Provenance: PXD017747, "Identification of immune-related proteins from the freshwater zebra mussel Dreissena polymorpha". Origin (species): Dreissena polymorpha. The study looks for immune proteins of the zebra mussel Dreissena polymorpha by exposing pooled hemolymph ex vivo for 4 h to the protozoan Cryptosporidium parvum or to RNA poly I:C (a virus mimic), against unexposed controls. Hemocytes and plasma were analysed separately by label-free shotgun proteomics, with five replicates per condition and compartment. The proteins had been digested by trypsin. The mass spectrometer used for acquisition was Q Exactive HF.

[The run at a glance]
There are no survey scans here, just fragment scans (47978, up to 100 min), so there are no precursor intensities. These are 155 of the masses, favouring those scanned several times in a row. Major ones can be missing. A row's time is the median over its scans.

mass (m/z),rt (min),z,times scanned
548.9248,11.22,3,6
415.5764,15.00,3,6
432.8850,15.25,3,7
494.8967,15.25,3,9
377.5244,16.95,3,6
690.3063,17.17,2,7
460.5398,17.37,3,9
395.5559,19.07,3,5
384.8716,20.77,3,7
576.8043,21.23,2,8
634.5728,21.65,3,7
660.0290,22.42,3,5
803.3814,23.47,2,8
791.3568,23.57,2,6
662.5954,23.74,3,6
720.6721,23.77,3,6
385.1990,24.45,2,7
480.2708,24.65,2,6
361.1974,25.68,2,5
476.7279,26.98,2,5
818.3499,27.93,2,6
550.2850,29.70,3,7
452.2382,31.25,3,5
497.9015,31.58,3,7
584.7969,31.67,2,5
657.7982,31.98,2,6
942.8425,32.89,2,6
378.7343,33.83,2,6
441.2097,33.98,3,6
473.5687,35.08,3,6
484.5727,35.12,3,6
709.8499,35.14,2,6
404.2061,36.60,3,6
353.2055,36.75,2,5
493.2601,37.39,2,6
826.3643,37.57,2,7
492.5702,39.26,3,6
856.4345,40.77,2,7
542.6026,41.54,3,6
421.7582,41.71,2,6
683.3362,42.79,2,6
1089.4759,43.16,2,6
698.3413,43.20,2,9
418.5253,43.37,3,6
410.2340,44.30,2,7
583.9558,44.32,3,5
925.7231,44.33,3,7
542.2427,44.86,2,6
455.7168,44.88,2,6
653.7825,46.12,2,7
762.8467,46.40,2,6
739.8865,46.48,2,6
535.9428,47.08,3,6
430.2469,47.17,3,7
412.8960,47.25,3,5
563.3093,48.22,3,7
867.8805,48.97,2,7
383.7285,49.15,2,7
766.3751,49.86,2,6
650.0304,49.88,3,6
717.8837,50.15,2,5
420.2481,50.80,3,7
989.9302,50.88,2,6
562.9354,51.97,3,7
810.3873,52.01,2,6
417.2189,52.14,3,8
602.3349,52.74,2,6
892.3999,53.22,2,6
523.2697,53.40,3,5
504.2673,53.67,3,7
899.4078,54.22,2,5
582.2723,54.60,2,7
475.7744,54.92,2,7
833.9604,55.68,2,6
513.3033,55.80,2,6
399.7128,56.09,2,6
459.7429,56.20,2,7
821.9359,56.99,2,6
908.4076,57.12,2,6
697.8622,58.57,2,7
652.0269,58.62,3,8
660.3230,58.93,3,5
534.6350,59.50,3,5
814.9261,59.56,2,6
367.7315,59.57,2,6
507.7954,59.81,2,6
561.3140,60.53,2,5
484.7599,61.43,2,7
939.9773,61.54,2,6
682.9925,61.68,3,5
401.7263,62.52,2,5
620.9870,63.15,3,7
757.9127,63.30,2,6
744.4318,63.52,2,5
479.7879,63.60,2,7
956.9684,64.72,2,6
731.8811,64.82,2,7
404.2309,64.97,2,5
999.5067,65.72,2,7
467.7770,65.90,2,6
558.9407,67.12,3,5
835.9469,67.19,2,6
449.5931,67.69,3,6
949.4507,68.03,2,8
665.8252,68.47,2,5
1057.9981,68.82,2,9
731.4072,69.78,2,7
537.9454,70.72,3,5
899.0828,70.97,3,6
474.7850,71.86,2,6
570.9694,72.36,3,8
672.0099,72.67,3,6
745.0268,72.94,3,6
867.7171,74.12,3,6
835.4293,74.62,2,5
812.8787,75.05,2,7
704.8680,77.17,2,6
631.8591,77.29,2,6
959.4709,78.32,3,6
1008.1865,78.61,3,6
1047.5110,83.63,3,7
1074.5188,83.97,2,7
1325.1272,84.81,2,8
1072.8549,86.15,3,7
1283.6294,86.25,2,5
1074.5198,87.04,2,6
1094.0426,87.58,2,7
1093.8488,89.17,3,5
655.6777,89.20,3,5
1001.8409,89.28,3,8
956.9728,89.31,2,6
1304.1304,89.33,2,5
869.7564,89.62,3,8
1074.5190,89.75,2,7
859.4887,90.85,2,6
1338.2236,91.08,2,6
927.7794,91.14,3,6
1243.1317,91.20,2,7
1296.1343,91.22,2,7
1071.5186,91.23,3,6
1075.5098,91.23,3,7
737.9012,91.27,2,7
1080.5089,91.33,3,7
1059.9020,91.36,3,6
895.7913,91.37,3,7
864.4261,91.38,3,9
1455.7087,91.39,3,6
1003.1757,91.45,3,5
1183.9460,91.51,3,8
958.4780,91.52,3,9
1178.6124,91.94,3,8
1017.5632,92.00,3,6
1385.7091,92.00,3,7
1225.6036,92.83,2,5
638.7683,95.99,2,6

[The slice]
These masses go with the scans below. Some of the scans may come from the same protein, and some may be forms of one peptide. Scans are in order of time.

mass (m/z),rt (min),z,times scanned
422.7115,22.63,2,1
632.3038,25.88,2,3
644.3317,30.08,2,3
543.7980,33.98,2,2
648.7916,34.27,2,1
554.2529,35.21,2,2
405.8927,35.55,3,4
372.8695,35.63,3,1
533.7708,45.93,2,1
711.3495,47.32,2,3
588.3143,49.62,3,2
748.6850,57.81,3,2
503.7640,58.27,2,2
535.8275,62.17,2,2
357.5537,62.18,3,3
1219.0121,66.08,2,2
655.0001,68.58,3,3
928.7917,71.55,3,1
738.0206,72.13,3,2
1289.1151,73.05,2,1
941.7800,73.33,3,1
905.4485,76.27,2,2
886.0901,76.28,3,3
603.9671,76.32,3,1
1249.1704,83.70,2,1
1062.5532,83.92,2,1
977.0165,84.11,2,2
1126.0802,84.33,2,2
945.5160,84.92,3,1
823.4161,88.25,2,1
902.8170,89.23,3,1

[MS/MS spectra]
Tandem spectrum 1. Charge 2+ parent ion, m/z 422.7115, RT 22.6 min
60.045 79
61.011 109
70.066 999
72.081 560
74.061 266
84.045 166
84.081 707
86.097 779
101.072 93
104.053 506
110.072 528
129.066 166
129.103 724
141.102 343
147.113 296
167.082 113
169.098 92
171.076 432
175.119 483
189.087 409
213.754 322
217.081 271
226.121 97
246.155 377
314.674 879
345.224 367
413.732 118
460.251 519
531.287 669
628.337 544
Call: TDPADVAR
Assignment confidence: confident, 99%
Source protein: phosphoenolpyruvate carboxykinase (GTP) (DPMN_174514, A0A9D4E6I1)
Fragment annotation:
60.045 79 ?
61.011 109 ?
70.066 999 imm P
72.081 560 imm V
74.061 266 a1
84.045 166 ?
84.081 707 ?
86.097 779 ?
101.072 93 ?
104.053 506 ?
110.072 528 ?
129.066 166 ?
129.103 724 ?
141.102 343 int(PA-CO)
147.113 296 ?
167.082 113 ?
169.098 92 int(PA)
171.076 432 ?
175.119 483 y1
189.087 409 a2
213.754 322 ?
217.081 271 b2
226.121 97 ?
246.155 377 y2
314.674 879 y6++
345.224 367 y3
413.732 118 ?
460.251 519 y4
531.287 669 y5
628.337 544 y6

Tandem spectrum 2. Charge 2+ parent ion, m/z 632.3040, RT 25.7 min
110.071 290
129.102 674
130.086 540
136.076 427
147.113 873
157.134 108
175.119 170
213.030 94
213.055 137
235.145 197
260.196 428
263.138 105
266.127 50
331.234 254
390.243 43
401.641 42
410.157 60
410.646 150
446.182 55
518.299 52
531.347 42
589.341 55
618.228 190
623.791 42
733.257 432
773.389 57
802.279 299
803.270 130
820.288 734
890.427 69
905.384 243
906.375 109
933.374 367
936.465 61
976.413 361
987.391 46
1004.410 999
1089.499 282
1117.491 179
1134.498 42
Call: RC(+57.02)EGDDSIAIK
Assignment confidence: confident, 99%
Source protein: phosphoenolpyruvate carboxykinase (GTP) (DPMN_174514, A0A9D4E6I1)
Fragment annotation:
110.071 290 ?
129.102 674 y1-H2O
130.086 540 y1-NH3
136.076 427 ?
147.113 873 y1
157.134 108 ?
175.119 170 ?
213.030 94 ?
213.055 137 ?
235.145 197 ?
260.196 428 y2
263.138 105 ?
266.127 50 ?
331.234 254 y3
390.243 43 ?
401.641 42 b7-H2O++
410.157 60 ?
410.646 150 b7++
446.182 55 b3
518.299 52 ?
531.347 42 y5
589.341 55 ?
618.228 190 b5
623.791 42 p-NH3++
733.257 432 b6
773.389 57 ?
802.279 299 b7-H2O
803.270 130 ?
820.288 734 b7
890.427 69 ?
905.384 243 a8
906.375 109 ?
933.374 367 b8
936.465 61 ?
976.413 361 a9
987.391 46 b9-NH3
1004.410 999 b9
1089.499 282 a10
1117.491 179 b10
1134.498 42 ?

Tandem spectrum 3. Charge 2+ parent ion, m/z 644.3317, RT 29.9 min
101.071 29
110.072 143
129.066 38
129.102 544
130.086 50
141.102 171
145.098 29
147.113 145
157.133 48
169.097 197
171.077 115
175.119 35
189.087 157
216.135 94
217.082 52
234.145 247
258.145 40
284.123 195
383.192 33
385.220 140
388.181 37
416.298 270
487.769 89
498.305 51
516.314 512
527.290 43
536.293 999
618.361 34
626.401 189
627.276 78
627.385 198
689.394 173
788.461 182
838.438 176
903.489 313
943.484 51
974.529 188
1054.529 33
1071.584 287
Compared with scan 1, this peptide measures about 443.24 Da heavier. The peaks in common include scan 1's b2. Moved by the same mass: that scan's y1 to 618.361 (y5 here), y2 to 689.394 (y6 here), y3 to 788.461 (y7 here), y4 to 903.489 (y8 here), y5 to 974.529 (y9 here).
Call: TDPADVARVESK
Assignment confidence: confident, 99%
Source protein: phosphoenolpyruvate carboxykinase (GTP) (DPMN_174514, A0A9D4E6I1)
Fragment annotation:
101.071 29 ?
110.072 143 ?
129.066 38 ?
129.102 544 y1-H2O
130.086 50 y1-NH3
141.102 171 int(PA-CO)
145.098 29 ?
147.113 145 y1
157.133 48 ?
169.097 197 int(PA)
171.077 115 ?
175.119 35 ?
189.087 157 a2
216.135 94 y2-H2O
217.082 52 b2
234.145 247 y2
258.145 40 ?
284.123 195 int(DPA)
383.192 33 int(PADV)
385.220 140 int(RVE)
388.181 37 ?
416.298 270 ?
487.769 89 y9++
498.305 51 ?
516.314 512 ?
527.290 43 y10-H2O++
536.293 999 y10++
618.361 34 y5
626.401 189 ?
627.276 78 ?
627.385 198 ?
689.394 173 y6
788.461 182 y7
838.438 176 ?
903.489 313 y8
943.484 51 ?
974.529 188 y9
1054.529 33 b10
1071.584 287 y10

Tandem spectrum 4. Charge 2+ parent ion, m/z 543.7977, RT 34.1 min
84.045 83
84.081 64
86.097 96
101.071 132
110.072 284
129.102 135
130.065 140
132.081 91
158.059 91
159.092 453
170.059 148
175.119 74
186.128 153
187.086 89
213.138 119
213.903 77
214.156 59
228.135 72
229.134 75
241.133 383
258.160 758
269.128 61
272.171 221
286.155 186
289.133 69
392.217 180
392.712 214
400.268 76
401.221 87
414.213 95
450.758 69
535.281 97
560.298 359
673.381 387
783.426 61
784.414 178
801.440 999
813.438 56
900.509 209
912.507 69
Call: WVQIC(+57.02)KPR
Assignment confidence: confident, 99%
Source protein: phosphoenolpyruvate carboxykinase (GTP) (DPMN_174514, A0A9D4E6I1)
Fragment annotation:
84.045 83 imm Q-NH3
84.081 64 imm K-NH3
86.097 96 imm L/I
101.071 132 imm Q
110.072 284 ?
129.102 135 ?
130.065 140 ?
132.081 91 ?
158.059 91 ?
159.092 453 imm W
170.059 148 ?
175.119 74 y1
186.128 153 ?
187.086 89 ?
213.138 119 ?
213.903 77 ?
214.156 59 ?
228.135 72 int(VQ)
229.134 75 ?
241.133 383 ?
258.160 758 a2
269.128 61 ?
272.171 221 y2
286.155 186 b2
289.133 69 int(C(+57.02)K)
392.217 180 ?
392.712 214 y6-NH3++
400.268 76 y3
401.221 87 y6++
414.213 95 b3
450.758 69 y7++
535.281 97 p-NH3++
560.298 359 y4
673.381 387 y5
783.426 61 ?
784.414 178 y6-NH3
801.440 999 y6
813.438 56 ?
900.509 209 y7
912.507 69 ?

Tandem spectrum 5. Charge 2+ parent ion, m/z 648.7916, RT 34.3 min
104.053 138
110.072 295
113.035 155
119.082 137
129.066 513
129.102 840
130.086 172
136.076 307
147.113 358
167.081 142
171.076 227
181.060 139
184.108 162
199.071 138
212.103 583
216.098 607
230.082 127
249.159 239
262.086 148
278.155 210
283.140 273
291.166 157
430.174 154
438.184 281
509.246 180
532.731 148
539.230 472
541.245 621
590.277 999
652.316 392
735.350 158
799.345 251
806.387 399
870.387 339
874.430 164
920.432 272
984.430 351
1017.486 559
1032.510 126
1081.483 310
Call: TNPNAM(+15.99)LTC(+57.02)MK
Assignment confidence: confident, 99%
Source protein: phosphoenolpyruvate carboxykinase (GTP) (DPMN_174514, A0A9D4E6I1)
Fragment annotation:
104.053 138 imm M
110.072 295 ?
113.035 155 ?
119.082 137 ?
129.066 513 ?
129.102 840 y1-H2O
130.086 172 y1-NH3
136.076 307 ?
147.113 358 y1
167.081 142 ?
171.076 227 ?
181.060 139 ?
184.108 162 ?
199.071 138 b2-NH3
212.103 583 ?
216.098 607 b2
230.082 127 ?
249.159 239 ?
262.086 148 ?
278.155 210 y2
283.140 273 int(PNA)
291.166 157 ?
430.174 154 int(PNAM(+15.99))
438.184 281 y3
509.246 180 y9-CH4SO++
532.731 148 y9-NH3++
539.230 472 y4
541.245 621 y9++
590.277 999 ?
652.316 392 y5
735.350 158 y6-CH4SO
799.345 251 y6
806.387 399 y7-CH4SO
870.387 339 y7
874.430 164 ?
920.432 272 y8-CH4SO
984.430 351 y8
1017.486 559 y9-CH4SO
1032.510 126 ?
1081.483 310 y9

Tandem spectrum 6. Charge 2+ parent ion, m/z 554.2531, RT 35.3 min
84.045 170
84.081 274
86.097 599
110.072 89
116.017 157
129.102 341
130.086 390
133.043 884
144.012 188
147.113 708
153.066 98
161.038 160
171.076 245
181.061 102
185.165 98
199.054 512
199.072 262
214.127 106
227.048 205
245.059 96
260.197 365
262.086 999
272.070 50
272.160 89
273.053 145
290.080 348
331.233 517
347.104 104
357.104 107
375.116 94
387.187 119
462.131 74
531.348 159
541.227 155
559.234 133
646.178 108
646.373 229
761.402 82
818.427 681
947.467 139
Relative to scan 2, this peptide measures about 156.10 Da lighter. Shared peaks include scan 2's y1, y2, y3 and y5. Moved by the same mass: that scan's b3 to 290.080 (b2 here), b5 to 462.131 (b4 here).
Call: C(+57.02)EGDDSIAIK
Assignment confidence: confident, 99%
Source protein: phosphoenolpyruvate carboxykinase (GTP) (DPMN_174514, A0A9D4E6I1)
Fragment annotation:
84.045 170 imm E-H2O
84.081 274 imm K-NH3
86.097 599 imm L/I
110.072 89 ?
116.017 157 ?
129.102 341 y1-H2O
130.086 390 y1-NH3
133.043 884 a1
144.012 188 ?
147.113 708 y1
153.066 98 ?
161.038 160 ?
171.076 245 ?
181.061 102 ?
185.165 98 ?
199.054 512 ?
199.072 262 ?
214.127 106 ?
227.048 205 ?
245.059 96 ?
260.197 365 y2
262.086 999 a2
272.070 50 b2-H2O
272.160 89 int(SIA)
273.053 145 ?
290.080 348 b2
331.233 517 y3
347.104 104 b3
357.104 107 ?
375.116 94 int(GDDS)
387.187 119 int(DSIA)
462.131 74 b4
531.348 159 y5
541.227 155 ?
559.234 133 ?
646.178 108 b6-H2O
646.373 229 y6
761.402 82 y7
818.427 681 y8
947.467 139 y9

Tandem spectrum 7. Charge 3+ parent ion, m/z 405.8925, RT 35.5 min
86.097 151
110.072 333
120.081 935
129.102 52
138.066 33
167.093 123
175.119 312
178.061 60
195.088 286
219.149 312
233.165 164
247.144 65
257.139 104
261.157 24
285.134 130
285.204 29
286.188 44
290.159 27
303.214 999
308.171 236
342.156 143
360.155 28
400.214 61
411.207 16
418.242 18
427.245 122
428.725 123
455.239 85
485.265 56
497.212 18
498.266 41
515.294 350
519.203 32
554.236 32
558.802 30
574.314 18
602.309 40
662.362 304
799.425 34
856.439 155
Call: VFIGHFPDKR
Assignment confidence: confident, 99%
Source protein: phosphoenolpyruvate carboxykinase (GTP) (DPMN_174514, A0A9D4E6I1)
Fragment annotation:
86.097 151 imm L/I
110.072 333 imm H
120.081 935 imm F
129.102 52 ?
138.066 33 ?
167.093 123 int(GH-CO)
175.119 312 y1
178.061 60 ?
195.088 286 int(GH)
219.149 312 a2
233.165 164 ?
247.144 65 b2
257.139 104 int(HF-CO)
261.157 24 ?
285.134 130 int(HF)
285.204 29 y2-H2O
286.188 44 y2-NH3
290.159 27 ?
303.214 999 y2
308.171 236 int(IGH)
342.156 143 int(GHF)
360.155 28 int(FPD)
400.214 61 y6++
411.207 16 ?
418.242 18 y3
427.245 122 ?
428.725 123 y7++
455.239 85 int(FIGH)
485.265 56 y8++
497.212 18 int(HFPD)
498.266 41 y4-NH3
515.294 350 y4
519.203 32 ?
554.236 32 ?
558.802 30 y9++
574.314 18 ?
602.309 40 ?
662.362 304 y5
799.425 34 y6
856.439 155 y7

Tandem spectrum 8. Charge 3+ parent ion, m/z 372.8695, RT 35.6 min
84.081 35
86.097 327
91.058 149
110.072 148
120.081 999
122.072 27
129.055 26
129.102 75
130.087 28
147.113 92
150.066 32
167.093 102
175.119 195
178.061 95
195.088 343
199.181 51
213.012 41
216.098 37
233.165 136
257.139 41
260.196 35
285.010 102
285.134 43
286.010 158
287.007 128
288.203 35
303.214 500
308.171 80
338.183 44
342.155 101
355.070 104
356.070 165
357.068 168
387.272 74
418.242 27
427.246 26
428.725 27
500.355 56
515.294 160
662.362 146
Compared with scan 7, the neutral mass is about 99.07 Da lighter. The peaks in common include that scan's y1, y2, y3, y4, y5 and y7++.
Call: FIGHFPDKR
Assignment confidence: confident, 99%
Source protein: phosphoenolpyruvate carboxykinase (GTP) (DPMN_174514, A0A9D4E6I1)
Fragment annotation:
84.081 35 imm K-NH3
86.097 327 imm L/I
91.058 149 ?
110.072 148 imm H
120.081 999 imm F
122.072 27 ?
129.055 26 ?
129.102 75 ?
130.087 28 ?
147.113 92 ?
150.066 32 ?
167.093 102 int(GH-CO)
175.119 195 y1
178.061 95 ?
195.088 343 int(GH)
199.181 51 ?
213.012 41 ?
216.098 37 ?
233.165 136 a2
257.139 41 int(HF-CO)
260.196 35 ?
285.010 102 ?
285.134 43 int(HF)
286.010 158 ?
287.007 128 ?
288.203 35 ?
303.214 500 y2
308.171 80 int(IGH)
338.183 44 ?
342.155 101 int(GHF)
355.070 104 ?
356.070 165 ?
357.068 168 ?
387.272 74 ?
418.242 27 y3
427.246 26 ?
428.725 27 y7++
500.355 56 ?
515.294 160 y4
662.362 146 y5

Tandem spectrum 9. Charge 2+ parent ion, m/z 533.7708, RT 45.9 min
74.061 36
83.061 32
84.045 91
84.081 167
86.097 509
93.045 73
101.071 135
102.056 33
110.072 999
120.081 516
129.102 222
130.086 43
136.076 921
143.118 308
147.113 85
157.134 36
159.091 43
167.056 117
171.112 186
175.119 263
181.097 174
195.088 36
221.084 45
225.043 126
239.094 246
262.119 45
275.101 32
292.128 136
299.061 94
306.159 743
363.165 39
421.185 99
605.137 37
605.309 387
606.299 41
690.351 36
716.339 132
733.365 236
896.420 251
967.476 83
Call: VAYQAIDMR
Assignment confidence: confident, 99%
Source protein: Formimidoyltransferase-cyclodeaminase (DPMN_065497, A0A9D3YTN5)
Fragment annotation:
74.061 36 ?
83.061 32 ?
84.045 91 imm Q-NH3
84.081 167 ?
86.097 509 imm L/I
93.045 73 ?
101.071 135 imm Q
102.056 33 ?
110.072 999 ?
120.081 516 ?
129.102 222 ?
130.086 43 ?
136.076 921 imm Y
143.118 308 a2
147.113 85 ?
157.134 36 ?
159.091 43 ?
167.056 117 ?
171.112 186 b2
175.119 263 y1
181.097 174 ?
195.088 36 ?
221.084 45 ?
225.043 126 ?
239.094 246 ?
262.119 45 ?
275.101 32 ?
292.128 136 int(YQ)
299.061 94 ?
306.159 743 y2
363.165 39 int(AYQ)
421.185 99 y3
605.137 37 ?
605.309 387 y5
606.299 41 ?
690.351 36 ?
716.339 132 y6-NH3
733.365 236 y6
896.420 251 y7
967.476 83 y8

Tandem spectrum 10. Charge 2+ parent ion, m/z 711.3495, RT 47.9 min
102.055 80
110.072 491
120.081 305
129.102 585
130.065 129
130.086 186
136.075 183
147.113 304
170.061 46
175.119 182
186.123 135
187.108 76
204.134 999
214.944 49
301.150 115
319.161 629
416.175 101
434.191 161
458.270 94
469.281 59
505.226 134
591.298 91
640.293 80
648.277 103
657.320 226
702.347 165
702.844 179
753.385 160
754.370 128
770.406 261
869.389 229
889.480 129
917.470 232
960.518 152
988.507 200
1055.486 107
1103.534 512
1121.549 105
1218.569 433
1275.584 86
Call: RIEEELFADDGK
Assignment confidence: confident, 99%
Source protein: phosphoenolpyruvate carboxykinase (GTP) (DPMN_174514, A0A9D4E6I1)
Fragment annotation:
102.055 80 imm E
110.072 491 ?
120.081 305 imm F
129.102 585 y1-H2O
130.065 129 ?
130.086 186 y1-NH3
136.075 183 ?
147.113 304 y1
170.061 46 ?
175.119 182 ?
186.123 135 y2-H2O
187.108 76 y2-NH3
204.134 999 y2
214.944 49 ?
301.150 115 y3-H2O
319.161 629 y3
416.175 101 y4-H2O
434.191 161 y4
458.270 94 ?
469.281 59 ?
505.226 134 y5
591.298 91 ?
640.293 80 b5-NH3
648.277 103 ?
657.320 226 b5
702.347 165 p-H2O++
702.844 179 p-H2O++ M+1
753.385 160 b6-NH3
754.370 128 ?
770.406 261 b6
869.389 229 ?
889.480 129 a7
917.470 232 b7
960.518 152 a8
988.507 200 b8
1055.486 107 ?
1103.534 512 b9
1121.549 105 ?
1218.569 433 b10
1275.584 86 b11

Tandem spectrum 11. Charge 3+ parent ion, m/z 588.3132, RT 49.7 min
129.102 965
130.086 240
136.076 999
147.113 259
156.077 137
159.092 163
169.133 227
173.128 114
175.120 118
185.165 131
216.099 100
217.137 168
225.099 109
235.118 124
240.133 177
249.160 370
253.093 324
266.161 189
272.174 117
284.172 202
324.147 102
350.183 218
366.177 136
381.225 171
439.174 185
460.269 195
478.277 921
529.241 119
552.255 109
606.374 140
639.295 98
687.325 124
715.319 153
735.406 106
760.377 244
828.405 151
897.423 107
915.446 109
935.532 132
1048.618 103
Call: YLDHWLSLEKPPHK
Assignment confidence: confident, 99%
Source protein: phosphoenolpyruvate carboxykinase (GTP) (DPMN_174514, A0A9D4E6I1)
Fragment annotation:
129.102 965 y1-H2O
130.086 240 y1-NH3
136.076 999 imm Y
147.113 259 y1
156.077 137 ?
159.092 163 imm W
169.133 227 ?
173.128 114 ?
175.120 118 ?
185.165 131 ?
216.099 100 ?
217.137 168 ?
225.099 109 int(DH-CO)
235.118 124 int(PH)
240.133 177 ?
249.160 370 a2
253.093 324 int(DH)
266.161 189 y2-H2O
272.174 117 ?
284.172 202 y2
324.147 102 int(HW)
350.183 218 ?
366.177 136 int(LDH)
381.225 171 y3
439.174 185 int(DHW)
460.269 195 y4-H2O
478.277 921 y4
529.241 119 b4
552.255 109 int(LDHW)
606.374 140 y5
639.295 98 ?
687.325 124 a5
715.319 153 b5
735.406 106 ?
760.377 244 ?
828.405 151 b6
897.423 107 b7-H2O
915.446 109 ?
935.532 132 y8
1048.618 103 y9

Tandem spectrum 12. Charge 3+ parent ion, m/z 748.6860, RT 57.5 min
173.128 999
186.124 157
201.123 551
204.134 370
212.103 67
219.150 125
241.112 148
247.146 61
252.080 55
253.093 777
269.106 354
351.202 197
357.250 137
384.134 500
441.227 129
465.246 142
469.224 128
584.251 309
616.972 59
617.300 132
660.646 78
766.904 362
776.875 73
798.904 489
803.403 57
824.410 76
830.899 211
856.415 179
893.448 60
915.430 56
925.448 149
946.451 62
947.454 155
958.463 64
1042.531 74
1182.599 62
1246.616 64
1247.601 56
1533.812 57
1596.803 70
Call: SIMHDPM(+15.99)AM(+15.99)RPFLGYNFGK
Assignment confidence: fairly confident, 90%
Source protein: phosphoenolpyruvate carboxykinase (GTP) (DPMN_174514, A0A9D4E6I1)
Fragment annotation:
173.128 999 a2
186.124 157 y2-H2O
201.123 551 b2
204.134 370 y2
212.103 67 ?
219.150 125 ?
241.112 148 ?
247.146 61 ?
252.080 55 ?
253.093 777 ?
269.106 354 ?
351.202 197 y3
357.250 137 ?
384.134 500 int(MHD)
441.227 129 a4
465.246 142 y4
469.224 128 b4
584.251 309 b5
616.972 59 ?
617.300 132 ?
660.646 78 ?
766.904 362 ?
776.875 73 ?
798.904 489 y14-CH4SO++
803.403 57 ?
824.410 76 ?
830.899 211 y14++
856.415 179 ?
893.448 60 ?
915.430 56 ?
925.448 149 ?
946.451 62 ?
947.454 155 ?
958.463 64 ?
1042.531 74 y9
1182.599 62 ?
1246.616 64 ?
1247.601 56 ?
1533.812 57 ?
1596.803 70 y14-CH4SO

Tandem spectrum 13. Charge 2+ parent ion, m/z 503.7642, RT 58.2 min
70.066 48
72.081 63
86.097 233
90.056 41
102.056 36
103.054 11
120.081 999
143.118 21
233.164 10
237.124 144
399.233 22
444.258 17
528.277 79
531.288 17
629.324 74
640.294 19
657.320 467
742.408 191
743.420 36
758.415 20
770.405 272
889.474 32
Relative to scan 10, the neutral mass is about 415.17 Da lighter. Recurring here: that scan's b5 and b6. Shifted by that mass: scan 10's y5 to 90.056 (y1 here).
Call: RIEEELFA
Assignment confidence: confident, 99%
Source protein: phosphoenolpyruvate carboxykinase (GTP) (DPMN_174514, A0A9D4E6I1)
Fragment annotation:
70.066 48 ?
72.081 63 ?
86.097 233 imm L/I
90.056 41 y1
102.056 36 imm E
103.054 11 ?
120.081 999 imm F
143.118 21 ?
233.164 10 ?
237.124 144 y2
399.233 22 b3
444.258 17 ?
528.277 79 b4
531.288 17 ?
629.324 74 a5
640.294 19 b5-NH3
657.320 467 b5
742.408 191 a6
743.420 36 ?
758.415 20 ?
770.405 272 b6
889.474 32 ?

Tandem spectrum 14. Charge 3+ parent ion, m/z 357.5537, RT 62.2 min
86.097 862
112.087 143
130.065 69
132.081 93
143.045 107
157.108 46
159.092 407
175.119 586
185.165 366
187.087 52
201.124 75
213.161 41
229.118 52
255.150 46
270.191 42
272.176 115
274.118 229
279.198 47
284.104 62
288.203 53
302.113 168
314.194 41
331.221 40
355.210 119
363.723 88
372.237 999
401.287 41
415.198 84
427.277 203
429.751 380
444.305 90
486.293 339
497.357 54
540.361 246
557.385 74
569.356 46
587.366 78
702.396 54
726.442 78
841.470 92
Call: VLDWIIRR
Assignment confidence: confident, 99%
Source protein: phosphoenolpyruvate carboxykinase (GTP) (DPMN_174514, A0A9D4E6I1)
Fragment annotation:
86.097 862 imm L/I
112.087 143 imm R-NH3
130.065 69 ?
132.081 93 ?
143.045 107 ?
157.108 46 y1-H2O
159.092 407 imm W
175.119 586 y1
185.165 366 a2
187.087 52 ?
201.124 75 int(LD-CO)
213.161 41 b2
229.118 52 int(LD)
255.150 46 ?
270.191 42 int(IR)
272.176 115 ?
274.118 229 int(DW-CO)
279.198 47 y4++
284.104 62 ?
288.203 53 ?
302.113 168 int(DW)
314.194 41 y2-NH3
331.221 40 y2
355.210 119 ?
363.723 88 y5-NH3++
372.237 999 y5++
401.287 41 ?
415.198 84 int(LDW)
427.277 203 y3-NH3
429.751 380 y6++
444.305 90 y3
486.293 339 y7++
497.357 54 ?
540.361 246 y4-NH3
557.385 74 y4
569.356 46 int(WIIR)
587.366 78 ?
702.396 54 ?
726.442 78 y5-NH3
841.470 92 y6-NH3

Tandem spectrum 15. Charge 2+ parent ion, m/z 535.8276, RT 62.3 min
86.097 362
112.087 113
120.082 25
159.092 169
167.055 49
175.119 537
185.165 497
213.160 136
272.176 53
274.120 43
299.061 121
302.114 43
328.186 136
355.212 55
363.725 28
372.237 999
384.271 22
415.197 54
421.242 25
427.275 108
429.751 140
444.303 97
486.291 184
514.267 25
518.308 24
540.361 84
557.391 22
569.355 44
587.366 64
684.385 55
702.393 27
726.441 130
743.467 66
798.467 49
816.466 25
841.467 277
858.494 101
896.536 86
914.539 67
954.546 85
The same neutral mass as scan 14, in a different charge state and at about the same time. Recurring here: that scan's b2, y1, y3, y4, y5++, y6++ and y7++.
Call: VLDWIIRR
Assignment confidence: confident, 99%
Source protein: phosphoenolpyruvate carboxykinase (GTP) (DPMN_174514, A0A9D4E6I1)
Fragment annotation:
86.097 362 imm L/I
112.087 113 imm R-NH3
120.082 25 ?
159.092 169 imm W
167.055 49 ?
175.119 537 y1
185.165 497 a2
213.160 136 b2
272.176 53 ?
274.120 43 int(DW-CO)
299.061 121 ?
302.114 43 int(DW)
328.186 136 b3
355.212 55 ?
363.725 28 y5-NH3++
372.237 999 y5++
384.271 22 ?
415.197 54 int(LDW)
421.242 25 y6-NH3++
427.275 108 y3-NH3
429.751 140 y6++
444.303 97 y3
486.291 184 y7++
514.267 25 b4
518.308 24 ?
540.361 84 y4-NH3
557.391 22 y4
569.355 44 int(WIIR)
587.366 64 ?
684.385 55 ?
702.393 27 ?
726.441 130 y5-NH3
743.467 66 y5
798.467 49 ?
816.466 25 ?
841.467 277 y6-NH3
858.494 101 y6
896.536 86 b7
914.539 67 ?
954.546 85 y7-NH3

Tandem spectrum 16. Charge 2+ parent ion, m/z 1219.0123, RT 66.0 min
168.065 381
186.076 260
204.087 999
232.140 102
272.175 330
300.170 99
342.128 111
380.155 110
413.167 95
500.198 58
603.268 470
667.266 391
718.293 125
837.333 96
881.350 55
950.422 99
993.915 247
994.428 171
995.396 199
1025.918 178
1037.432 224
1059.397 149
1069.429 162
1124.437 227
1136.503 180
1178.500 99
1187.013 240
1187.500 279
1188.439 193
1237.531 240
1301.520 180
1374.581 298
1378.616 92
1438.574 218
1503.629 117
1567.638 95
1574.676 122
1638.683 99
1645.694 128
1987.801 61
Call: WISPDEAAEHLENYDGC(+57.02)M(+15.99)AGR
Assignment confidence: confident, 99%
Source protein: phosphoenolpyruvate carboxykinase (GTP) (DPMN_174514, A0A9D4E6I1)
Fragment annotation:
168.065 381 ?
186.076 260 ?
204.087 999 ?
232.140 102 y2
272.175 330 a2
300.170 99 b2
342.128 111 int(PDE)
380.155 110 ?
413.167 95 int(PDEA)
500.198 58 ?
603.268 470 y6-CH4SO
667.266 391 y6
718.293 125 y7-CH4SO
837.333 96 ?
881.350 55 y8-CH4SO
950.422 99 ?
993.915 247 y18-CH4SO++
994.428 171 b17++
995.396 199 y9-CH4SO
1025.918 178 y18++
1037.432 224 y19-CH4SO++
1059.397 149 y9
1069.429 162 y19++
1124.437 227 y10-CH4SO
1136.503 180 b10
1178.500 99 ?
1187.013 240 p-CH4SO++
1187.500 279 ?
1188.439 193 y10
1237.531 240 y11-CH4SO
1301.520 180 y11
1374.581 298 y12-CH4SO
1378.616 92 b12
1438.574 218 y12
1503.629 117 y13-CH4SO
1567.638 95 y13
1574.676 122 ?
1638.683 99 y14
1645.694 128 y15-CH4SO
1987.801 61 b17

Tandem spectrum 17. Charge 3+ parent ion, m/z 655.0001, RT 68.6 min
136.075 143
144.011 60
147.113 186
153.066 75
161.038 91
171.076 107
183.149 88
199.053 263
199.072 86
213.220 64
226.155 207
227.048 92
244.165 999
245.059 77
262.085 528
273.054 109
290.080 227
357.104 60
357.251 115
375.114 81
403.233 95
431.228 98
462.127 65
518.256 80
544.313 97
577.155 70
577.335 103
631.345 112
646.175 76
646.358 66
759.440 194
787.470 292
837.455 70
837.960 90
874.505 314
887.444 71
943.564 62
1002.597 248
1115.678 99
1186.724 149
Against scan 6, the neutral mass is about 855.49 Da heavier. Recurring here: scan 6's b2, b4 and y1. Moved by the same mass: that scan's y2 to 1115.678 (y10 here), y3 to 1186.724 (y11 here).
Call: C(+57.02)EGDDSIAIKSPIGYLPK
Assignment confidence: confident, 99%
Source protein: phosphoenolpyruvate carboxykinase (GTP) (DPMN_174514, A0A9D4E6I1)
Fragment annotation:
136.075 143 imm Y
144.011 60 ?
147.113 186 y1
153.066 75 ?
161.038 91 ?
171.076 107 ?
183.149 88 ?
199.053 263 ?
199.072 86 ?
213.220 64 ?
226.155 207 y2-H2O
227.048 92 ?
244.165 999 y2
245.059 77 ?
262.085 528 a2
273.054 109 ?
290.080 227 b2
357.104 60 ?
357.251 115 y3
375.114 81 int(GDDS)
403.233 95 ?
431.228 98 int(PIGY)
462.127 65 b4
518.256 80 ?
544.313 97 int(PIGYL)
577.155 70 b5
577.335 103 y5
631.345 112 ?
646.175 76 b6-H2O
646.358 66 ?
759.440 194 ?
787.470 292 y7
837.455 70 y16++
837.960 90 y16++ M+1
874.505 314 y8
887.444 71 ?
943.564 62 ?
1002.597 248 y9
1115.678 99 y10
1186.724 149 y11

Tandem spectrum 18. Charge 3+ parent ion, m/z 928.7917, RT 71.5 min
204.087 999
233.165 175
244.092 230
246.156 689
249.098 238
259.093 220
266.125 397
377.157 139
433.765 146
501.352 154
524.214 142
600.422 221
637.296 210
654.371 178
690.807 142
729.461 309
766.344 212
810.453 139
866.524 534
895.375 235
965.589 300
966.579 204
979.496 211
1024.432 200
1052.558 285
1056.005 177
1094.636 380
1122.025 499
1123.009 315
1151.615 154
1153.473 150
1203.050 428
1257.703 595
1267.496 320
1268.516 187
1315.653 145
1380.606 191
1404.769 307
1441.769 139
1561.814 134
Call: HQEEIEEEENLFYEVHEVVVRK
Assignment confidence: confident, 99%
Source protein: phosphoenolpyruvate carboxykinase (GTP) (DPMN_174514, A0A9D4E6I1)
Fragment annotation:
204.087 999 ?
233.165 175 ?
244.092 230 int(EN)
246.156 689 ?
249.098 238 b2-NH3
259.093 220 int(EE)
266.125 397 b2
377.157 139 b3-H2O
433.765 146 y7++
501.352 154 y4
524.214 142 b4
600.422 221 y5
637.296 210 b5
654.371 178 ?
690.807 142 b11++
729.461 309 y6
766.344 212 b6
810.453 139 ?
866.524 534 y7
895.375 235 b7
965.589 300 y8
966.579 204 ?
979.496 211 ?
1024.432 200 b8
1052.558 285 ?
1056.005 177 ?
1094.636 380 y9
1122.025 499 ?
1123.009 315 ?
1151.615 154 ?
1153.473 150 b9
1203.050 428 ?
1257.703 595 y10
1267.496 320 b10
1268.516 187 ?
1315.653 145 y21-NH3++
1380.606 191 b11
1404.769 307 y11
1441.769 139 ?
1561.814 134 ?

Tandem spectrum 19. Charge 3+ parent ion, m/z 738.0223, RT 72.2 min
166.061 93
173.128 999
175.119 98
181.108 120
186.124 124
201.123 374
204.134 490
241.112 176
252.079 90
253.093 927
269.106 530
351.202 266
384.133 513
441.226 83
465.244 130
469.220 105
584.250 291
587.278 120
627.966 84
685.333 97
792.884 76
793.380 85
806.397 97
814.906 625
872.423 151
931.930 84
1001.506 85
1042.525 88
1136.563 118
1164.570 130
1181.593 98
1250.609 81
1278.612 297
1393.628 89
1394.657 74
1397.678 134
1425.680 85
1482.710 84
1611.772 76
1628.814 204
Against scan 12, this peptide measures about 31.99 Da lighter. The peaks in common include scan 12's b2, b4, b5, y2, y3, y4 and y9. Moved by the same mass, divided by the ion's charge: scan 12's y14++ to 814.906.
Call: SIMHDPMAMRPFLGYNFGK
Assignment confidence: confident, 99%
Source protein: phosphoenolpyruvate carboxykinase (GTP) (DPMN_174514, A0A9D4E6I1)
Fragment annotation:
166.061 93 ?
173.128 999 a2
175.119 98 ?
181.108 120 ?
186.124 124 y2-H2O
201.123 374 b2
204.134 490 y2
241.112 176 int(MH-CO)
252.079 90 ?
253.093 927 int(HD)
269.106 530 int(MH)
351.202 266 y3
384.133 513 int(MHD)
441.226 83 a4
465.244 130 y4
469.220 105 b4
584.250 291 b5
587.278 120 int(PMAMR)
627.966 84 ?
685.333 97 y6
792.884 76 b14++
793.380 85 b14++ M+1
806.397 97 y14-NH3++
814.906 625 y14++
872.423 151 y15++
931.930 84 y16-H2O++
1001.506 85 ?
1042.525 88 y9
1136.563 118 ?
1164.570 130 ?
1181.593 98 y10-NH3
1250.609 81 ?
1278.612 297 ?
1393.628 89 ?
1394.657 74 ?
1397.678 134 ?
1425.680 85 ?
1482.710 84 ?
1611.772 76 y14-NH3
1628.814 204 y14

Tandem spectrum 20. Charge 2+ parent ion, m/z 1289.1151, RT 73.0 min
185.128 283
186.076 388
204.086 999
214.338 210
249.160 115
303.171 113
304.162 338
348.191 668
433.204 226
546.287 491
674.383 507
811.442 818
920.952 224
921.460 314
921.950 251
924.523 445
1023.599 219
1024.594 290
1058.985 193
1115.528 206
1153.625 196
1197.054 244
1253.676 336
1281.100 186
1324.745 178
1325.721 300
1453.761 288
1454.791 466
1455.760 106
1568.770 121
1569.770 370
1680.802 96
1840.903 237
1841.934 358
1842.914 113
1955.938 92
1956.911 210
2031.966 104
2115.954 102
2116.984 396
Call: AIYIC(+57.02)DGSQ(+0.98)DEATEVIHKLEER
Assignment confidence: doubtful, 30%
Not ruled out: AIYIC(+57.02)DGSQDEATEVIHKLEER at M+1, doubtful, 25%
Source protein: phosphoenolpyruvate carboxykinase (GTP) (DPMN_174514, A0A9D4E6I1), if the peptide is right
Fragment annotation (first sequence):
185.128 283 b2
186.076 388 ?
204.086 999 ?
214.338 210 ?
249.160 115 ?
303.171 113 ?
304.162 338 y2
348.191 668 b3
433.204 226 y3
546.287 491 y4
674.383 507 y5
811.442 818 y6
920.952 224 ?
921.460 314 y16++
921.950 251 ?
924.523 445 y7
1023.599 219 y8
1024.594 290 ?
1058.985 193 y18++
1115.528 206 y19++
1153.625 196 ?
1197.054 244 y20++
1253.676 336 y10
1281.100 186 ?
1324.745 178 y11
1325.721 300 ?
1453.761 288 y12
1454.791 466 ?
1455.760 106 ?
1568.770 121 y13
1569.770 370 ?
1680.802 96 y14-NH3
1840.903 237 ?
1841.934 358 ?
1842.914 113 ?
1955.938 92 ?
1956.911 210 y17
2031.966 104 b18
2115.954 102 ?
2116.984 396 y18

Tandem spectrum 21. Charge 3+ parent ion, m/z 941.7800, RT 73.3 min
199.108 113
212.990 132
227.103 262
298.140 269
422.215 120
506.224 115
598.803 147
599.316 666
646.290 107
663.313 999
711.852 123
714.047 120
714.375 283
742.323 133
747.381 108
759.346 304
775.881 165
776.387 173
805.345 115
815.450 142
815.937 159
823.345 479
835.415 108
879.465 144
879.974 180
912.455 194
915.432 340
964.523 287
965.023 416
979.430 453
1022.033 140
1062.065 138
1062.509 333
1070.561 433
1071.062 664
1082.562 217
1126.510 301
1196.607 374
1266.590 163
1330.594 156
Call: FDKDGVLHGINPEAGFFGVC(+57.02)PGTNM(+15.99)K
Assignment confidence: fairly confident, 90%
Source protein: phosphoenolpyruvate carboxykinase (GTP) (DPMN_174514, A0A9D4E6I1)
Fragment annotation:
199.108 113 ?
212.990 132 ?
227.103 262 ?
298.140 269 int(PEA)
422.215 120 int(HGIN)
506.224 115 b4
598.803 147 b11++
599.316 666 y6-CH4SO
646.290 107 y6-NH3
663.313 999 y6
711.852 123 b13++
714.047 120 ?
714.375 283 ?
742.323 133 ?
747.381 108 b14++
759.346 304 y7-CH4SO
775.881 165 b15++
776.387 173 b15++ M+1
805.345 115 y7-H2O
815.450 142 ?
815.937 159 ?
823.345 479 y7
835.415 108 ?
879.465 144 ?
879.974 180 ?
912.455 194 b8
915.432 340 y9-CH4SO
964.523 287 ?
965.023 416 ?
979.430 453 y9
1022.033 140 ?
1062.065 138 ?
1062.509 333 y10-CH4SO
1070.561 433 ?
1071.062 664 ?
1082.562 217 b10
1126.510 301 y10
1196.607 374 b11
1266.590 163 y12-CH4SO
1330.594 156 y12

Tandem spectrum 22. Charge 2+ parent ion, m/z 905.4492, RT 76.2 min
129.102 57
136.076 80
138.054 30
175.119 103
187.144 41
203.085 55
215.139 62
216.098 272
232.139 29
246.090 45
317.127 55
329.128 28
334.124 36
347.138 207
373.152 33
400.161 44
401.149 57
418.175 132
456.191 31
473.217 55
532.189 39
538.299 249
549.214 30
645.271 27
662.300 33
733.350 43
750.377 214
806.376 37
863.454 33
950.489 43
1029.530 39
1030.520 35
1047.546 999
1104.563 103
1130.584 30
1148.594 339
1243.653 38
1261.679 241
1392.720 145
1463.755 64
Call: TNMAMLTPSIPDYTVR
Assignment confidence: confident, 99%
Source protein: phosphoenolpyruvate carboxykinase (GTP) (DPMN_174514, A0A9D4E6I1)
Fragment annotation:
129.102 57 ?
136.076 80 imm Y
138.054 30 ?
175.119 103 y1
187.144 41 int(LT-CO)
203.085 55 int(MA)
215.139 62 int(LT)
216.098 272 b2
232.139 29 ?
246.090 45 int(NM)
317.127 55 int(NMA)
329.128 28 b3-H2O
334.124 36 int(MAM)
347.138 207 b3
373.152 33 ?
400.161 44 b4-H2O
401.149 57 b4-NH3
418.175 132 b4
456.191 31 ?
473.217 55 ?
532.189 39 b5-NH3
538.299 249 y4
549.214 30 b5
645.271 27 b6-NH3
662.300 33 b6
733.350 43 y6-NH3
750.377 214 y6
806.376 37 ?
863.454 33 y7
950.489 43 y8
1029.530 39 y9-H2O
1030.520 35 y9-NH3
1047.546 999 y9
1104.563 103 ?
1130.584 30 y10-H2O
1148.594 339 y10
1243.653 38 ?
1261.679 241 y11
1392.720 145 y12
1463.755 64 y13

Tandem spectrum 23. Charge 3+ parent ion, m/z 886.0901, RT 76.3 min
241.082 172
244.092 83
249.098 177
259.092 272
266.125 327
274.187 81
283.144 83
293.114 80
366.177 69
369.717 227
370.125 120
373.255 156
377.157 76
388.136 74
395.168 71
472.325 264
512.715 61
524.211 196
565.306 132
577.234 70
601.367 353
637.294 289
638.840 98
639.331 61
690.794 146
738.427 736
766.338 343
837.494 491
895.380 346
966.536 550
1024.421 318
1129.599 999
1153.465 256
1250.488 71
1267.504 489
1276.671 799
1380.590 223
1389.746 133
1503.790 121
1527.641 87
Relative to scan 18, this peptide measures about 128.10 Da lighter. Recurring here: that scan's b5, b6, b7, b8, b9, b10, b11 and b11++. Shifted by that mass, divided by the ion's charge: scan 18's y4 to 373.255 (y3 here), y5 to 472.325 (y4 here), y6 to 601.367 (y5 here), y7 to 738.427 (y6 here), y7++ to 369.717 (y6++ here).
Call: HQEEIEEEENLFYEVHEVVVR
Assignment confidence: confident, 99%
Source protein: phosphoenolpyruvate carboxykinase (GTP) (DPMN_174514, A0A9D4E6I1)
Fragment annotation:
241.082 172 int(EE-H2O)
244.092 83 int(EN)
249.098 177 b2-NH3
259.092 272 int(EE)
266.125 327 b2
274.187 81 y2
283.144 83 ?
293.114 80 int(YE)
366.177 69 int(EVH)
369.717 227 y6++
370.125 120 int(EEE-H2O)
373.255 156 y3
377.157 76 b3-H2O
388.136 74 int(EEE)
395.168 71 b3
472.325 264 y4
512.715 61 b8++
524.211 196 b4
565.306 132 y9++
577.234 70 b9++
601.367 353 y5
637.294 289 b5
638.840 98 y10++
639.331 61 ?
690.794 146 b11++
738.427 736 y6
766.338 343 b6
837.494 491 y7
895.380 346 b7
966.536 550 y8
1024.421 318 b8
1129.599 999 y9
1153.465 256 b9
1250.488 71 b10-NH3
1267.504 489 b10
1276.671 799 y10
1380.590 223 b11
1389.746 133 y11
1503.790 121 y12
1527.641 87 ?

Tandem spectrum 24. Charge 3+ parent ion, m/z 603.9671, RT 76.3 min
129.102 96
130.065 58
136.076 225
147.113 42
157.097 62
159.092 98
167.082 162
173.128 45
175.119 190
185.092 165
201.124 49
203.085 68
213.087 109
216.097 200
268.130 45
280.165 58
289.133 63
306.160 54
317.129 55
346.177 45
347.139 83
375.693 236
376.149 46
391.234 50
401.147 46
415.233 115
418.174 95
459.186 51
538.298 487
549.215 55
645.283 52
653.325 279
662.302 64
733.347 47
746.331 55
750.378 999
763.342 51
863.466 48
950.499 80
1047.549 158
The same neutral mass as scan 22, in a different charge state and at about the same time. Shared peaks include scan 22's b5, b6, y1, y4, y6, y7, y8 and y9.
Call: TNMAMLTPSIPDYTVR
Assignment confidence: confident, 99%
Source protein: phosphoenolpyruvate carboxykinase (GTP) (DPMN_174514, A0A9D4E6I1)
Fragment annotation:
129.102 96 ?
130.065 58 ?
136.076 225 imm Y
147.113 42 ?
157.097 62 int(PS-CO)
159.092 98 ?
167.082 162 int(PS-H2O)
173.128 45 int(SI-CO)
175.119 190 y1
185.092 165 int(PS)
201.124 49 int(SI)
203.085 68 int(MA)
213.087 109 int(PD)
216.097 200 b2
268.130 45 ?
280.165 58 ?
289.133 63 ?
306.160 54 ?
317.129 55 int(NMA)
346.177 45 int(MLT)
347.139 83 b3
375.693 236 y6++
376.149 46 int(PDY)
391.234 50 ?
401.147 46 b4-NH3
415.233 115 ?
418.174 95 b4
459.186 51 ?
538.298 487 y4
549.215 55 b5
645.283 52 ?
653.325 279 y5
662.302 64 b6
733.347 47 y6-NH3
746.331 55 b7-NH3
750.378 999 y6
763.342 51 b7
863.466 48 y7
950.499 80 y8
1047.549 158 y9

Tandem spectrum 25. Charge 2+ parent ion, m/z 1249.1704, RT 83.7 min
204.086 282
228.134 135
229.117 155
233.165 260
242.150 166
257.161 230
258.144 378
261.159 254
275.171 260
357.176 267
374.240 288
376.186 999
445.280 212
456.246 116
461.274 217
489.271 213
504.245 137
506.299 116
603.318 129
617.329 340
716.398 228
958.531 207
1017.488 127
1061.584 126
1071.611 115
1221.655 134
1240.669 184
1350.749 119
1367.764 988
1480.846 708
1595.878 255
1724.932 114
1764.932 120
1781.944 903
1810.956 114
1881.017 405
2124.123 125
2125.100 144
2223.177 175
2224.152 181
Call: FLDLQVGEDLPQAIRDELAVQK
Assignment confidence: confident, 99%
Source protein: phosphoenolpyruvate carboxykinase (GTP) (DPMN_174514, A0A9D4E6I1)
Fragment annotation:
204.086 282 ?
228.134 135 int(QV)
229.117 155 int(LD)
233.165 260 a2
242.150 166 int(LQ)
257.161 230 y2-H2O
258.144 378 y2-NH3
261.159 254 b2
275.171 260 y2
357.176 267 int(DLQ)
374.240 288 y3
376.186 999 b3
445.280 212 y4
456.246 116 int(DLQV)
461.274 217 a4
489.271 213 b4
504.245 137 ?
506.299 116 ?
603.318 129 ?
617.329 340 b5
716.398 228 b6
958.531 207 y8
1017.488 127 b9
1061.584 126 y19++
1071.611 115 y9
1221.655 134 ?
1240.669 184 p-NH3++
1350.749 119 y12-NH3
1367.764 988 y12
1480.846 708 y13
1595.878 255 y14
1724.932 114 y15
1764.932 120 y16-NH3
1781.944 903 y16
1810.956 114 b16
1881.017 405 y17
2124.123 125 b19
2125.100 144 ?
2223.177 175 b20
2224.152 181 ?

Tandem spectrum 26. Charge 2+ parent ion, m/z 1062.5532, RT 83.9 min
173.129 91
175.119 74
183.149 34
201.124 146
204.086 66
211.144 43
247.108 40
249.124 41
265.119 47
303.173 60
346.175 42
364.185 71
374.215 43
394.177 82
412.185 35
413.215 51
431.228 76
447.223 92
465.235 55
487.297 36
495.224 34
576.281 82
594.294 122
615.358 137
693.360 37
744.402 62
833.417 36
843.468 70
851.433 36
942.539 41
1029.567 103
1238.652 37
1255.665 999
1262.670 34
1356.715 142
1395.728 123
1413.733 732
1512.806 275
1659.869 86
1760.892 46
Call: TVYTFVGTPESVVEGALAGAR
Assignment confidence: confident, 99%
Source protein: Formimidoyltransferase-cyclodeaminase (DPMN_065497, A0A9D3YTN5)
Fragment annotation:
173.129 91 a2
175.119 74 y1
183.149 34 ?
201.124 146 b2
204.086 66 ?
211.144 43 ?
247.108 40 int(YT-H2O)
249.124 41 int(TF)
265.119 47 int(YT)
303.173 60 y3
346.175 42 b3-H2O
364.185 71 b3
374.215 43 y4
394.177 82 int(YTF-H2O)
412.185 35 int(YTF)
413.215 51 ?
431.228 76 ?
447.223 92 b4-H2O
465.235 55 b4
487.297 36 y5
495.224 34 ?
576.281 82 ?
594.294 122 b5-H2O
615.358 137 y7
693.360 37 b6-H2O
744.402 62 y8
833.417 36 ?
843.468 70 y9
851.433 36 b8-H2O
942.539 41 y10
1029.567 103 y11
1238.652 37 y13-NH3
1255.665 999 y13
1262.670 34 ?
1356.715 142 y14
1395.728 123 y15-H2O
1413.733 732 y15
1512.806 275 y16
1659.869 86 y17
1760.892 46 ?

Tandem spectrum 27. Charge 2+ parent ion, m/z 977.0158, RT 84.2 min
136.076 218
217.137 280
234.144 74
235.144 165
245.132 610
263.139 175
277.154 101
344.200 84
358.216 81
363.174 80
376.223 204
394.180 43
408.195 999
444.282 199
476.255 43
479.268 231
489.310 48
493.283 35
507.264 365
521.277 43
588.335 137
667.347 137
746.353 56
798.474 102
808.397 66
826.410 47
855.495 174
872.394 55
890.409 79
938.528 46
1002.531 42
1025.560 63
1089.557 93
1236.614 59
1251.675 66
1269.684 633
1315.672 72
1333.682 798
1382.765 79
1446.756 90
Call: MLYVIPFSM(+15.99)GPIGSPLSK
Assignment confidence: confident, 99%
Source protein: phosphoenolpyruvate carboxykinase (GTP) (DPMN_174514, A0A9D4E6I1)
Fragment annotation:
136.076 218 imm Y
217.137 280 a2
234.144 74 y2
235.144 165 int(YV-CO)
245.132 610 b2
263.139 175 int(YV)
277.154 101 int(LY)
344.200 84 ?
358.216 81 ?
363.174 80 ?
376.223 204 int(LYV)
394.180 43 ?
408.195 999 b3
444.282 199 y4
476.255 43 ?
479.268 231 a4
489.310 48 int(LYVI)
493.283 35 ?
507.264 365 b4
521.277 43 ?
588.335 137 y6
667.347 137 y13++
746.353 56 ?
798.474 102 y8
808.397 66 ?
826.410 47 ?
855.495 174 y9
872.394 55 ?
890.409 79 ?
938.528 46 y10-CH4SO
1002.531 42 y10
1025.560 63 y11-CH4SO
1089.557 93 y11
1236.614 59 ?
1251.675 66 ?
1269.684 633 y13-CH4SO
1315.672 72 y13-H2O
1333.682 798 y13
1382.765 79 y14-CH4SO
1446.756 90 y14

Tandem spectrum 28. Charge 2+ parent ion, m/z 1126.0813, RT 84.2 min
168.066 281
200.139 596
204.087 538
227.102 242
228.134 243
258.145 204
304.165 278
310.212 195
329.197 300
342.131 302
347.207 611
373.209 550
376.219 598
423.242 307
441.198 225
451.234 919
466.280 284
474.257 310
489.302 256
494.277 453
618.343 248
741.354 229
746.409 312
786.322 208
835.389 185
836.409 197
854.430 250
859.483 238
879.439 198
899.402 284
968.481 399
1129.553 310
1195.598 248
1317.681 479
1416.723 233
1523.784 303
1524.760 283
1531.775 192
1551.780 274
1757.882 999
Call: AKFFPEDVSEELIQEITQK
Assignment confidence: confident, 99%
Source protein: FERM domain-containing protein (DPMN_055454, A0A9D4CQT9)
Fragment annotation:
168.066 281 ?
200.139 596 b2
204.087 538 ?
227.102 242 int(PE)
228.134 243 ?
258.145 204 y2-NH3
304.165 278 ?
310.212 195 ?
329.197 300 b3-H2O
342.131 302 int(PED)
347.207 611 b3
373.209 550 ?
376.219 598 y3
423.242 307 ?
441.198 225 int(PEDV)
451.234 919 ?
466.280 284 a4
474.257 310 ?
489.302 256 y4
494.277 453 b4
618.343 248 y5
741.354 229 ?
746.409 312 y6
786.322 208 ?
835.389 185 b7
836.409 197 ?
854.430 250 ?
859.483 238 y7
879.439 198 y15++
899.402 284 ?
968.481 399 ?
1129.553 310 ?
1195.598 248 ?
1317.681 479 y11
1416.723 233 ?
1523.784 303 ?
1524.760 283 ?
1531.775 192 y13
1551.780 274 ?
1757.882 999 y15

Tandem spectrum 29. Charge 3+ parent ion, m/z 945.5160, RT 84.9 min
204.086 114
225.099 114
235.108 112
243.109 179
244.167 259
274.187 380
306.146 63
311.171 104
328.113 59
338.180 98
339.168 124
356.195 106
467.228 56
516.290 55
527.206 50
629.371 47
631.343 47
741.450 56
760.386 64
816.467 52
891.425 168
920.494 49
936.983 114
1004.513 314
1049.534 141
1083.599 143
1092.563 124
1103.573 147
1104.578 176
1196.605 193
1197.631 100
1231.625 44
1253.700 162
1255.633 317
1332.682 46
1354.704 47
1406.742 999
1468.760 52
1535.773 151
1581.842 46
Call: KGTDLLLGVDALGLNVYEFSDRLTPK
Assignment confidence: fairly confident, 90%
Source protein: FERM domain-containing protein (DPMN_055454, A0A9D4CQT9)
Fragment annotation:
204.086 114 ?
225.099 114 ?
235.108 112 ?
243.109 179 ?
244.167 259 y2
274.187 380 ?
306.146 63 ?
311.171 104 ?
328.113 59 ?
338.180 98 ?
339.168 124 ?
356.195 106 ?
467.228 56 ?
516.290 55 ?
527.206 50 ?
629.371 47 ?
631.343 47 ?
741.450 56 b7
760.386 64 ?
816.467 52 y7
891.425 168 ?
920.494 49 ?
936.983 114 ?
1004.513 314 ?
1049.534 141 ?
1083.599 143 b11
1092.563 124 y9
1103.573 147 ?
1104.578 176 ?
1196.605 193 ?
1197.631 100 ?
1231.625 44 ?
1253.700 162 b13
1255.633 317 y10
1332.682 46 ?
1354.704 47 y11
1406.742 999 ?
1468.760 52 y12
1535.773 151 ?
1581.842 46 y13

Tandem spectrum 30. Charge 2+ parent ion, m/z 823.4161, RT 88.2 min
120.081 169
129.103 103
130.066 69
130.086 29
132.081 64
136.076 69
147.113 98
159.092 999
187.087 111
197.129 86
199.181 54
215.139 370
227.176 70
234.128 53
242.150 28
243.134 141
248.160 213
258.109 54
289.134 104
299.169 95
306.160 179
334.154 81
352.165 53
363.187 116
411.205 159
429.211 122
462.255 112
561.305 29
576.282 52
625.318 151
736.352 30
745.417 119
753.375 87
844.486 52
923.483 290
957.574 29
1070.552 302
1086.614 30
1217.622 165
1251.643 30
Call: EIWFFGLQYVDTK
Assignment confidence: confident, 99%
Source protein: FERM domain-containing protein (DPMN_055454, A0A9D4CQT9)
Fragment annotation:
120.081 169 imm F
129.103 103 y1-H2O
130.066 69 ?
130.086 29 y1-NH3
132.081 64 ?
136.076 69 imm Y
147.113 98 y1
159.092 999 imm W
187.087 111 ?
197.129 86 ?
199.181 54 ?
215.139 370 a2
227.176 70 ?
234.128 53 ?
242.150 28 int(LQ)
243.134 141 b2
248.160 213 y2
258.109 54 ?
289.134 104 ?
299.169 95 int(GLQ)
306.160 179 int(WF-CO)
334.154 81 int(WF)
352.165 53 int(FFG)
363.187 116 y3
411.205 159 b3-H2O
429.211 122 b3
462.255 112 y4
561.305 29 ?
576.282 52 b4
625.318 151 y5
736.352 30 y6-NH3
745.417 119 ?
753.375 87 y6
844.486 52 ?
923.483 290 y8
957.574 29 ?
1070.552 302 y9
1086.614 30 ?
1217.622 165 y10
1251.643 30 ?

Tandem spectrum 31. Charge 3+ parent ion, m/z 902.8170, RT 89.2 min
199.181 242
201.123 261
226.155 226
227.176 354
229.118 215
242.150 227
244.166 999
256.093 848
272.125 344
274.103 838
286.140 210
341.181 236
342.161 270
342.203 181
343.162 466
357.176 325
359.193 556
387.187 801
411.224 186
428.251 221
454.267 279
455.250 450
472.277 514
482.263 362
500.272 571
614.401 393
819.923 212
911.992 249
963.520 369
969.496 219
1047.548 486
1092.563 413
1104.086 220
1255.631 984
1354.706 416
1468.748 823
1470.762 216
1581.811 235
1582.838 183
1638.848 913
Relative to scan 29, this peptide measures about 128.10 Da lighter. Recurring here: scan 29's y2, y9, y10, y11, y12 and y13.
Call: GTDLLLGVDALGLNVYEFSDRLTPK
Assignment confidence: confident, 99%
Source protein: FERM domain-containing protein (DPMN_055454, A0A9D4CQT9)
Fragment annotation:
199.181 242 int(LL-CO)
201.123 261 int(DL-CO)
226.155 226 y2-H2O
227.176 354 int(LL)
229.118 215 int(DL)
242.150 227 int(ALG)
244.166 999 y2
256.093 848 b3-H2O
272.125 344 int(GVD)
274.103 838 b3
286.140 210 int(VDA)
341.181 236 ?
342.161 270 ?
342.203 181 int(DLL)
343.162 466 int(GVDA)
357.176 325 int(DALG)
359.193 556 a4
387.187 801 b4
411.224 186 ?
428.251 221 ?
454.267 279 ?
455.250 450 ?
472.277 514 a5
482.263 362 y8++
500.272 571 b5
614.401 393 y5
819.923 212 y14++
911.992 249 y16++
963.520 369 y8
969.496 219 y17++
1047.548 486 y19++
1092.563 413 y9
1104.086 220 y20++
1255.631 984 y10
1354.706 416 y11
1468.748 823 y12
1470.762 216 ?
1581.811 235 y13
1582.838 183 ?
1638.848 913 y14

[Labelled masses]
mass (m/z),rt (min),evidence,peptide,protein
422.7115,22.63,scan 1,TDPADVAR,phosphoenolpyruvate carboxykinase (GTP) (A0A9D4E6I1)
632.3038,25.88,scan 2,RC(+57.02)EGDDSIAIK,phosphoenolpyruvate carboxykinase (GTP) (A0A9D4E6I1)
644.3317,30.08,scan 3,TDPADVARVESK,phosphoenolpyruvate carboxykinase (GTP) (A0A9D4E6I1)
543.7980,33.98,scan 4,WVQIC(+57.02)KPR,phosphoenolpyruvate carboxykinase (GTP) (A0A9D4E6I1)
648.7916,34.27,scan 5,TNPNAM(+15.99)LTC(+57.02)MK,phosphoenolpyruvate carboxykinase (GTP) (A0A9D4E6I1)
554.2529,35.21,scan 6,C(+57.02)EGDDSIAIK,phosphoenolpyruvate carboxykinase (GTP) (A0A9D4E6I1)
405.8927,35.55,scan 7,VFIGHFPDKR,phosphoenolpyruvate carboxykinase (GTP) (A0A9D4E6I1)
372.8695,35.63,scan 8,FIGHFPDKR,phosphoenolpyruvate carboxykinase (GTP) (A0A9D4E6I1)
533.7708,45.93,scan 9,VAYQAIDMR,Formimidoyltransferase-cyclodeaminase (A0A9D3YTN5)
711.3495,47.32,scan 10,RIEEELFADDGK,phosphoenolpyruvate carboxykinase (GTP) (A0A9D4E6I1)
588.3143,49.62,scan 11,YLDHWLSLEKPPHK,phosphoenolpyruvate carboxykinase (GTP) (A0A9D4E6I1)
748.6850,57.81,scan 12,SIMHDPM(+15.99)AM(+15.99)RPFLGYNFGK,phosphoenolpyruvate carboxykinase (GTP) (A0A9D4E6I1)
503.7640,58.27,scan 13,RIEEELFA,phosphoenolpyruvate carboxykinase (GTP) (A0A9D4E6I1)
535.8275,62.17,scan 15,VLDWIIRR,phosphoenolpyruvate carboxykinase (GTP) (A0A9D4E6I1)
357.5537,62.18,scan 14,VLDWIIRR,phosphoenolpyruvate carboxykinase (GTP) (A0A9D4E6I1)
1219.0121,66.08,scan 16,WISPDEAAEHLENYDGC(+57.02)M(+15.99)AGR,phosphoenolpyruvate carboxykinase (GTP) (A0A9D4E6I1)
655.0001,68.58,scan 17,C(+57.02)EGDDSIAIKSPIGYLPK,phosphoenolpyruvate carboxykinase (GTP) (A0A9D4E6I1)
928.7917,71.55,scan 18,HQEEIEEEENLFYEVHEVVVRK,phosphoenolpyruvate carboxykinase (GTP) (A0A9D4E6I1)
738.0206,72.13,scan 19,SIMHDPMAMRPFLGYNFGK,phosphoenolpyruvate carboxykinase (GTP) (A0A9D4E6I1)
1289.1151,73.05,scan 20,AIYIC(+57.02)DGSQ(+0.98)DEATEVIHKLEER (only a guess),"phosphoenolpyruvate carboxykinase (GTP) (A0A9D4E6I1), if the peptide is right"
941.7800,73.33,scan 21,FDKDGVLHGINPEAGFFGVC(+57.02)PGTNM(+15.99)K,phosphoenolpyruvate carboxykinase (GTP) (A0A9D4E6I1)
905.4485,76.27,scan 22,TNMAMLTPSIPDYTVR,phosphoenolpyruvate carboxykinase (GTP) (A0A9D4E6I1)
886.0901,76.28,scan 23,HQEEIEEEENLFYEVHEVVVR,phosphoenolpyruvate carboxykinase (GTP) (A0A9D4E6I1)
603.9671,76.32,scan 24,TNMAMLTPSIPDYTVR,phosphoenolpyruvate carboxykinase (GTP) (A0A9D4E6I1)
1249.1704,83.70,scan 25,FLDLQVGEDLPQAIRDELAVQK,phosphoenolpyruvate carboxykinase (GTP) (A0A9D4E6I1)
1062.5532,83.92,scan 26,TVYTFVGTPESVVEGALAGAR,Formimidoyltransferase-cyclodeaminase (A0A9D3YTN5)
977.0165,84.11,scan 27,MLYVIPFSM(+15.99)GPIGSPLSK,phosphoenolpyruvate carboxykinase (GTP) (A0A9D4E6I1)
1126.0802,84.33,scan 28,AKFFPEDVSEELIQEITQK,FERM domain-containing protein (A0A9D4CQT9)
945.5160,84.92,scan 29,KGTDLLLGVDALGLNVYEFSDRLTPK,FERM domain-containing protein (A0A9D4CQT9)
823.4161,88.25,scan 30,EIWFFGLQYVDTK,FERM domain-containing protein (A0A9D4CQT9)
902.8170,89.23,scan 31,GTDLLLGVDALGLNVYEFSDRLTPK,FERM domain-containing protein (A0A9D4CQT9)

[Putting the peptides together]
- Scans 1, 2, 3, 4, 5, 6, 7, 8, 10, 11, 12, 13, 14, 15, 16, 17, 18, 19, 21, 22, 23, 24, 25 and 27: 21 peptides of phosphoenolpyruvate carboxykinase (GTP) (DPMN_174514, A0A9D4E6I1). These scans cover residues 6-27, 52-59, 98-109, 135-173, 237-246, 312-327, 338-374, 495-527, 556-581, 616-637 and 639-650 of its 650 residues. Scan 20 may belong here too.
- Scans 9 and 26: 2 peptides of Formimidoyltransferase-cyclodeaminase (DPMN_065497, A0A9D3YTN5). These scans cover residues 47-76 of its 540 residues.
- Scans 28, 29, 30 and 31: 4 peptides of FERM domain-containing protein (DPMN_055454, A0A9D4CQT9). These scans cover residues 41-53, 82-100 and 212-237 of its 566 residues.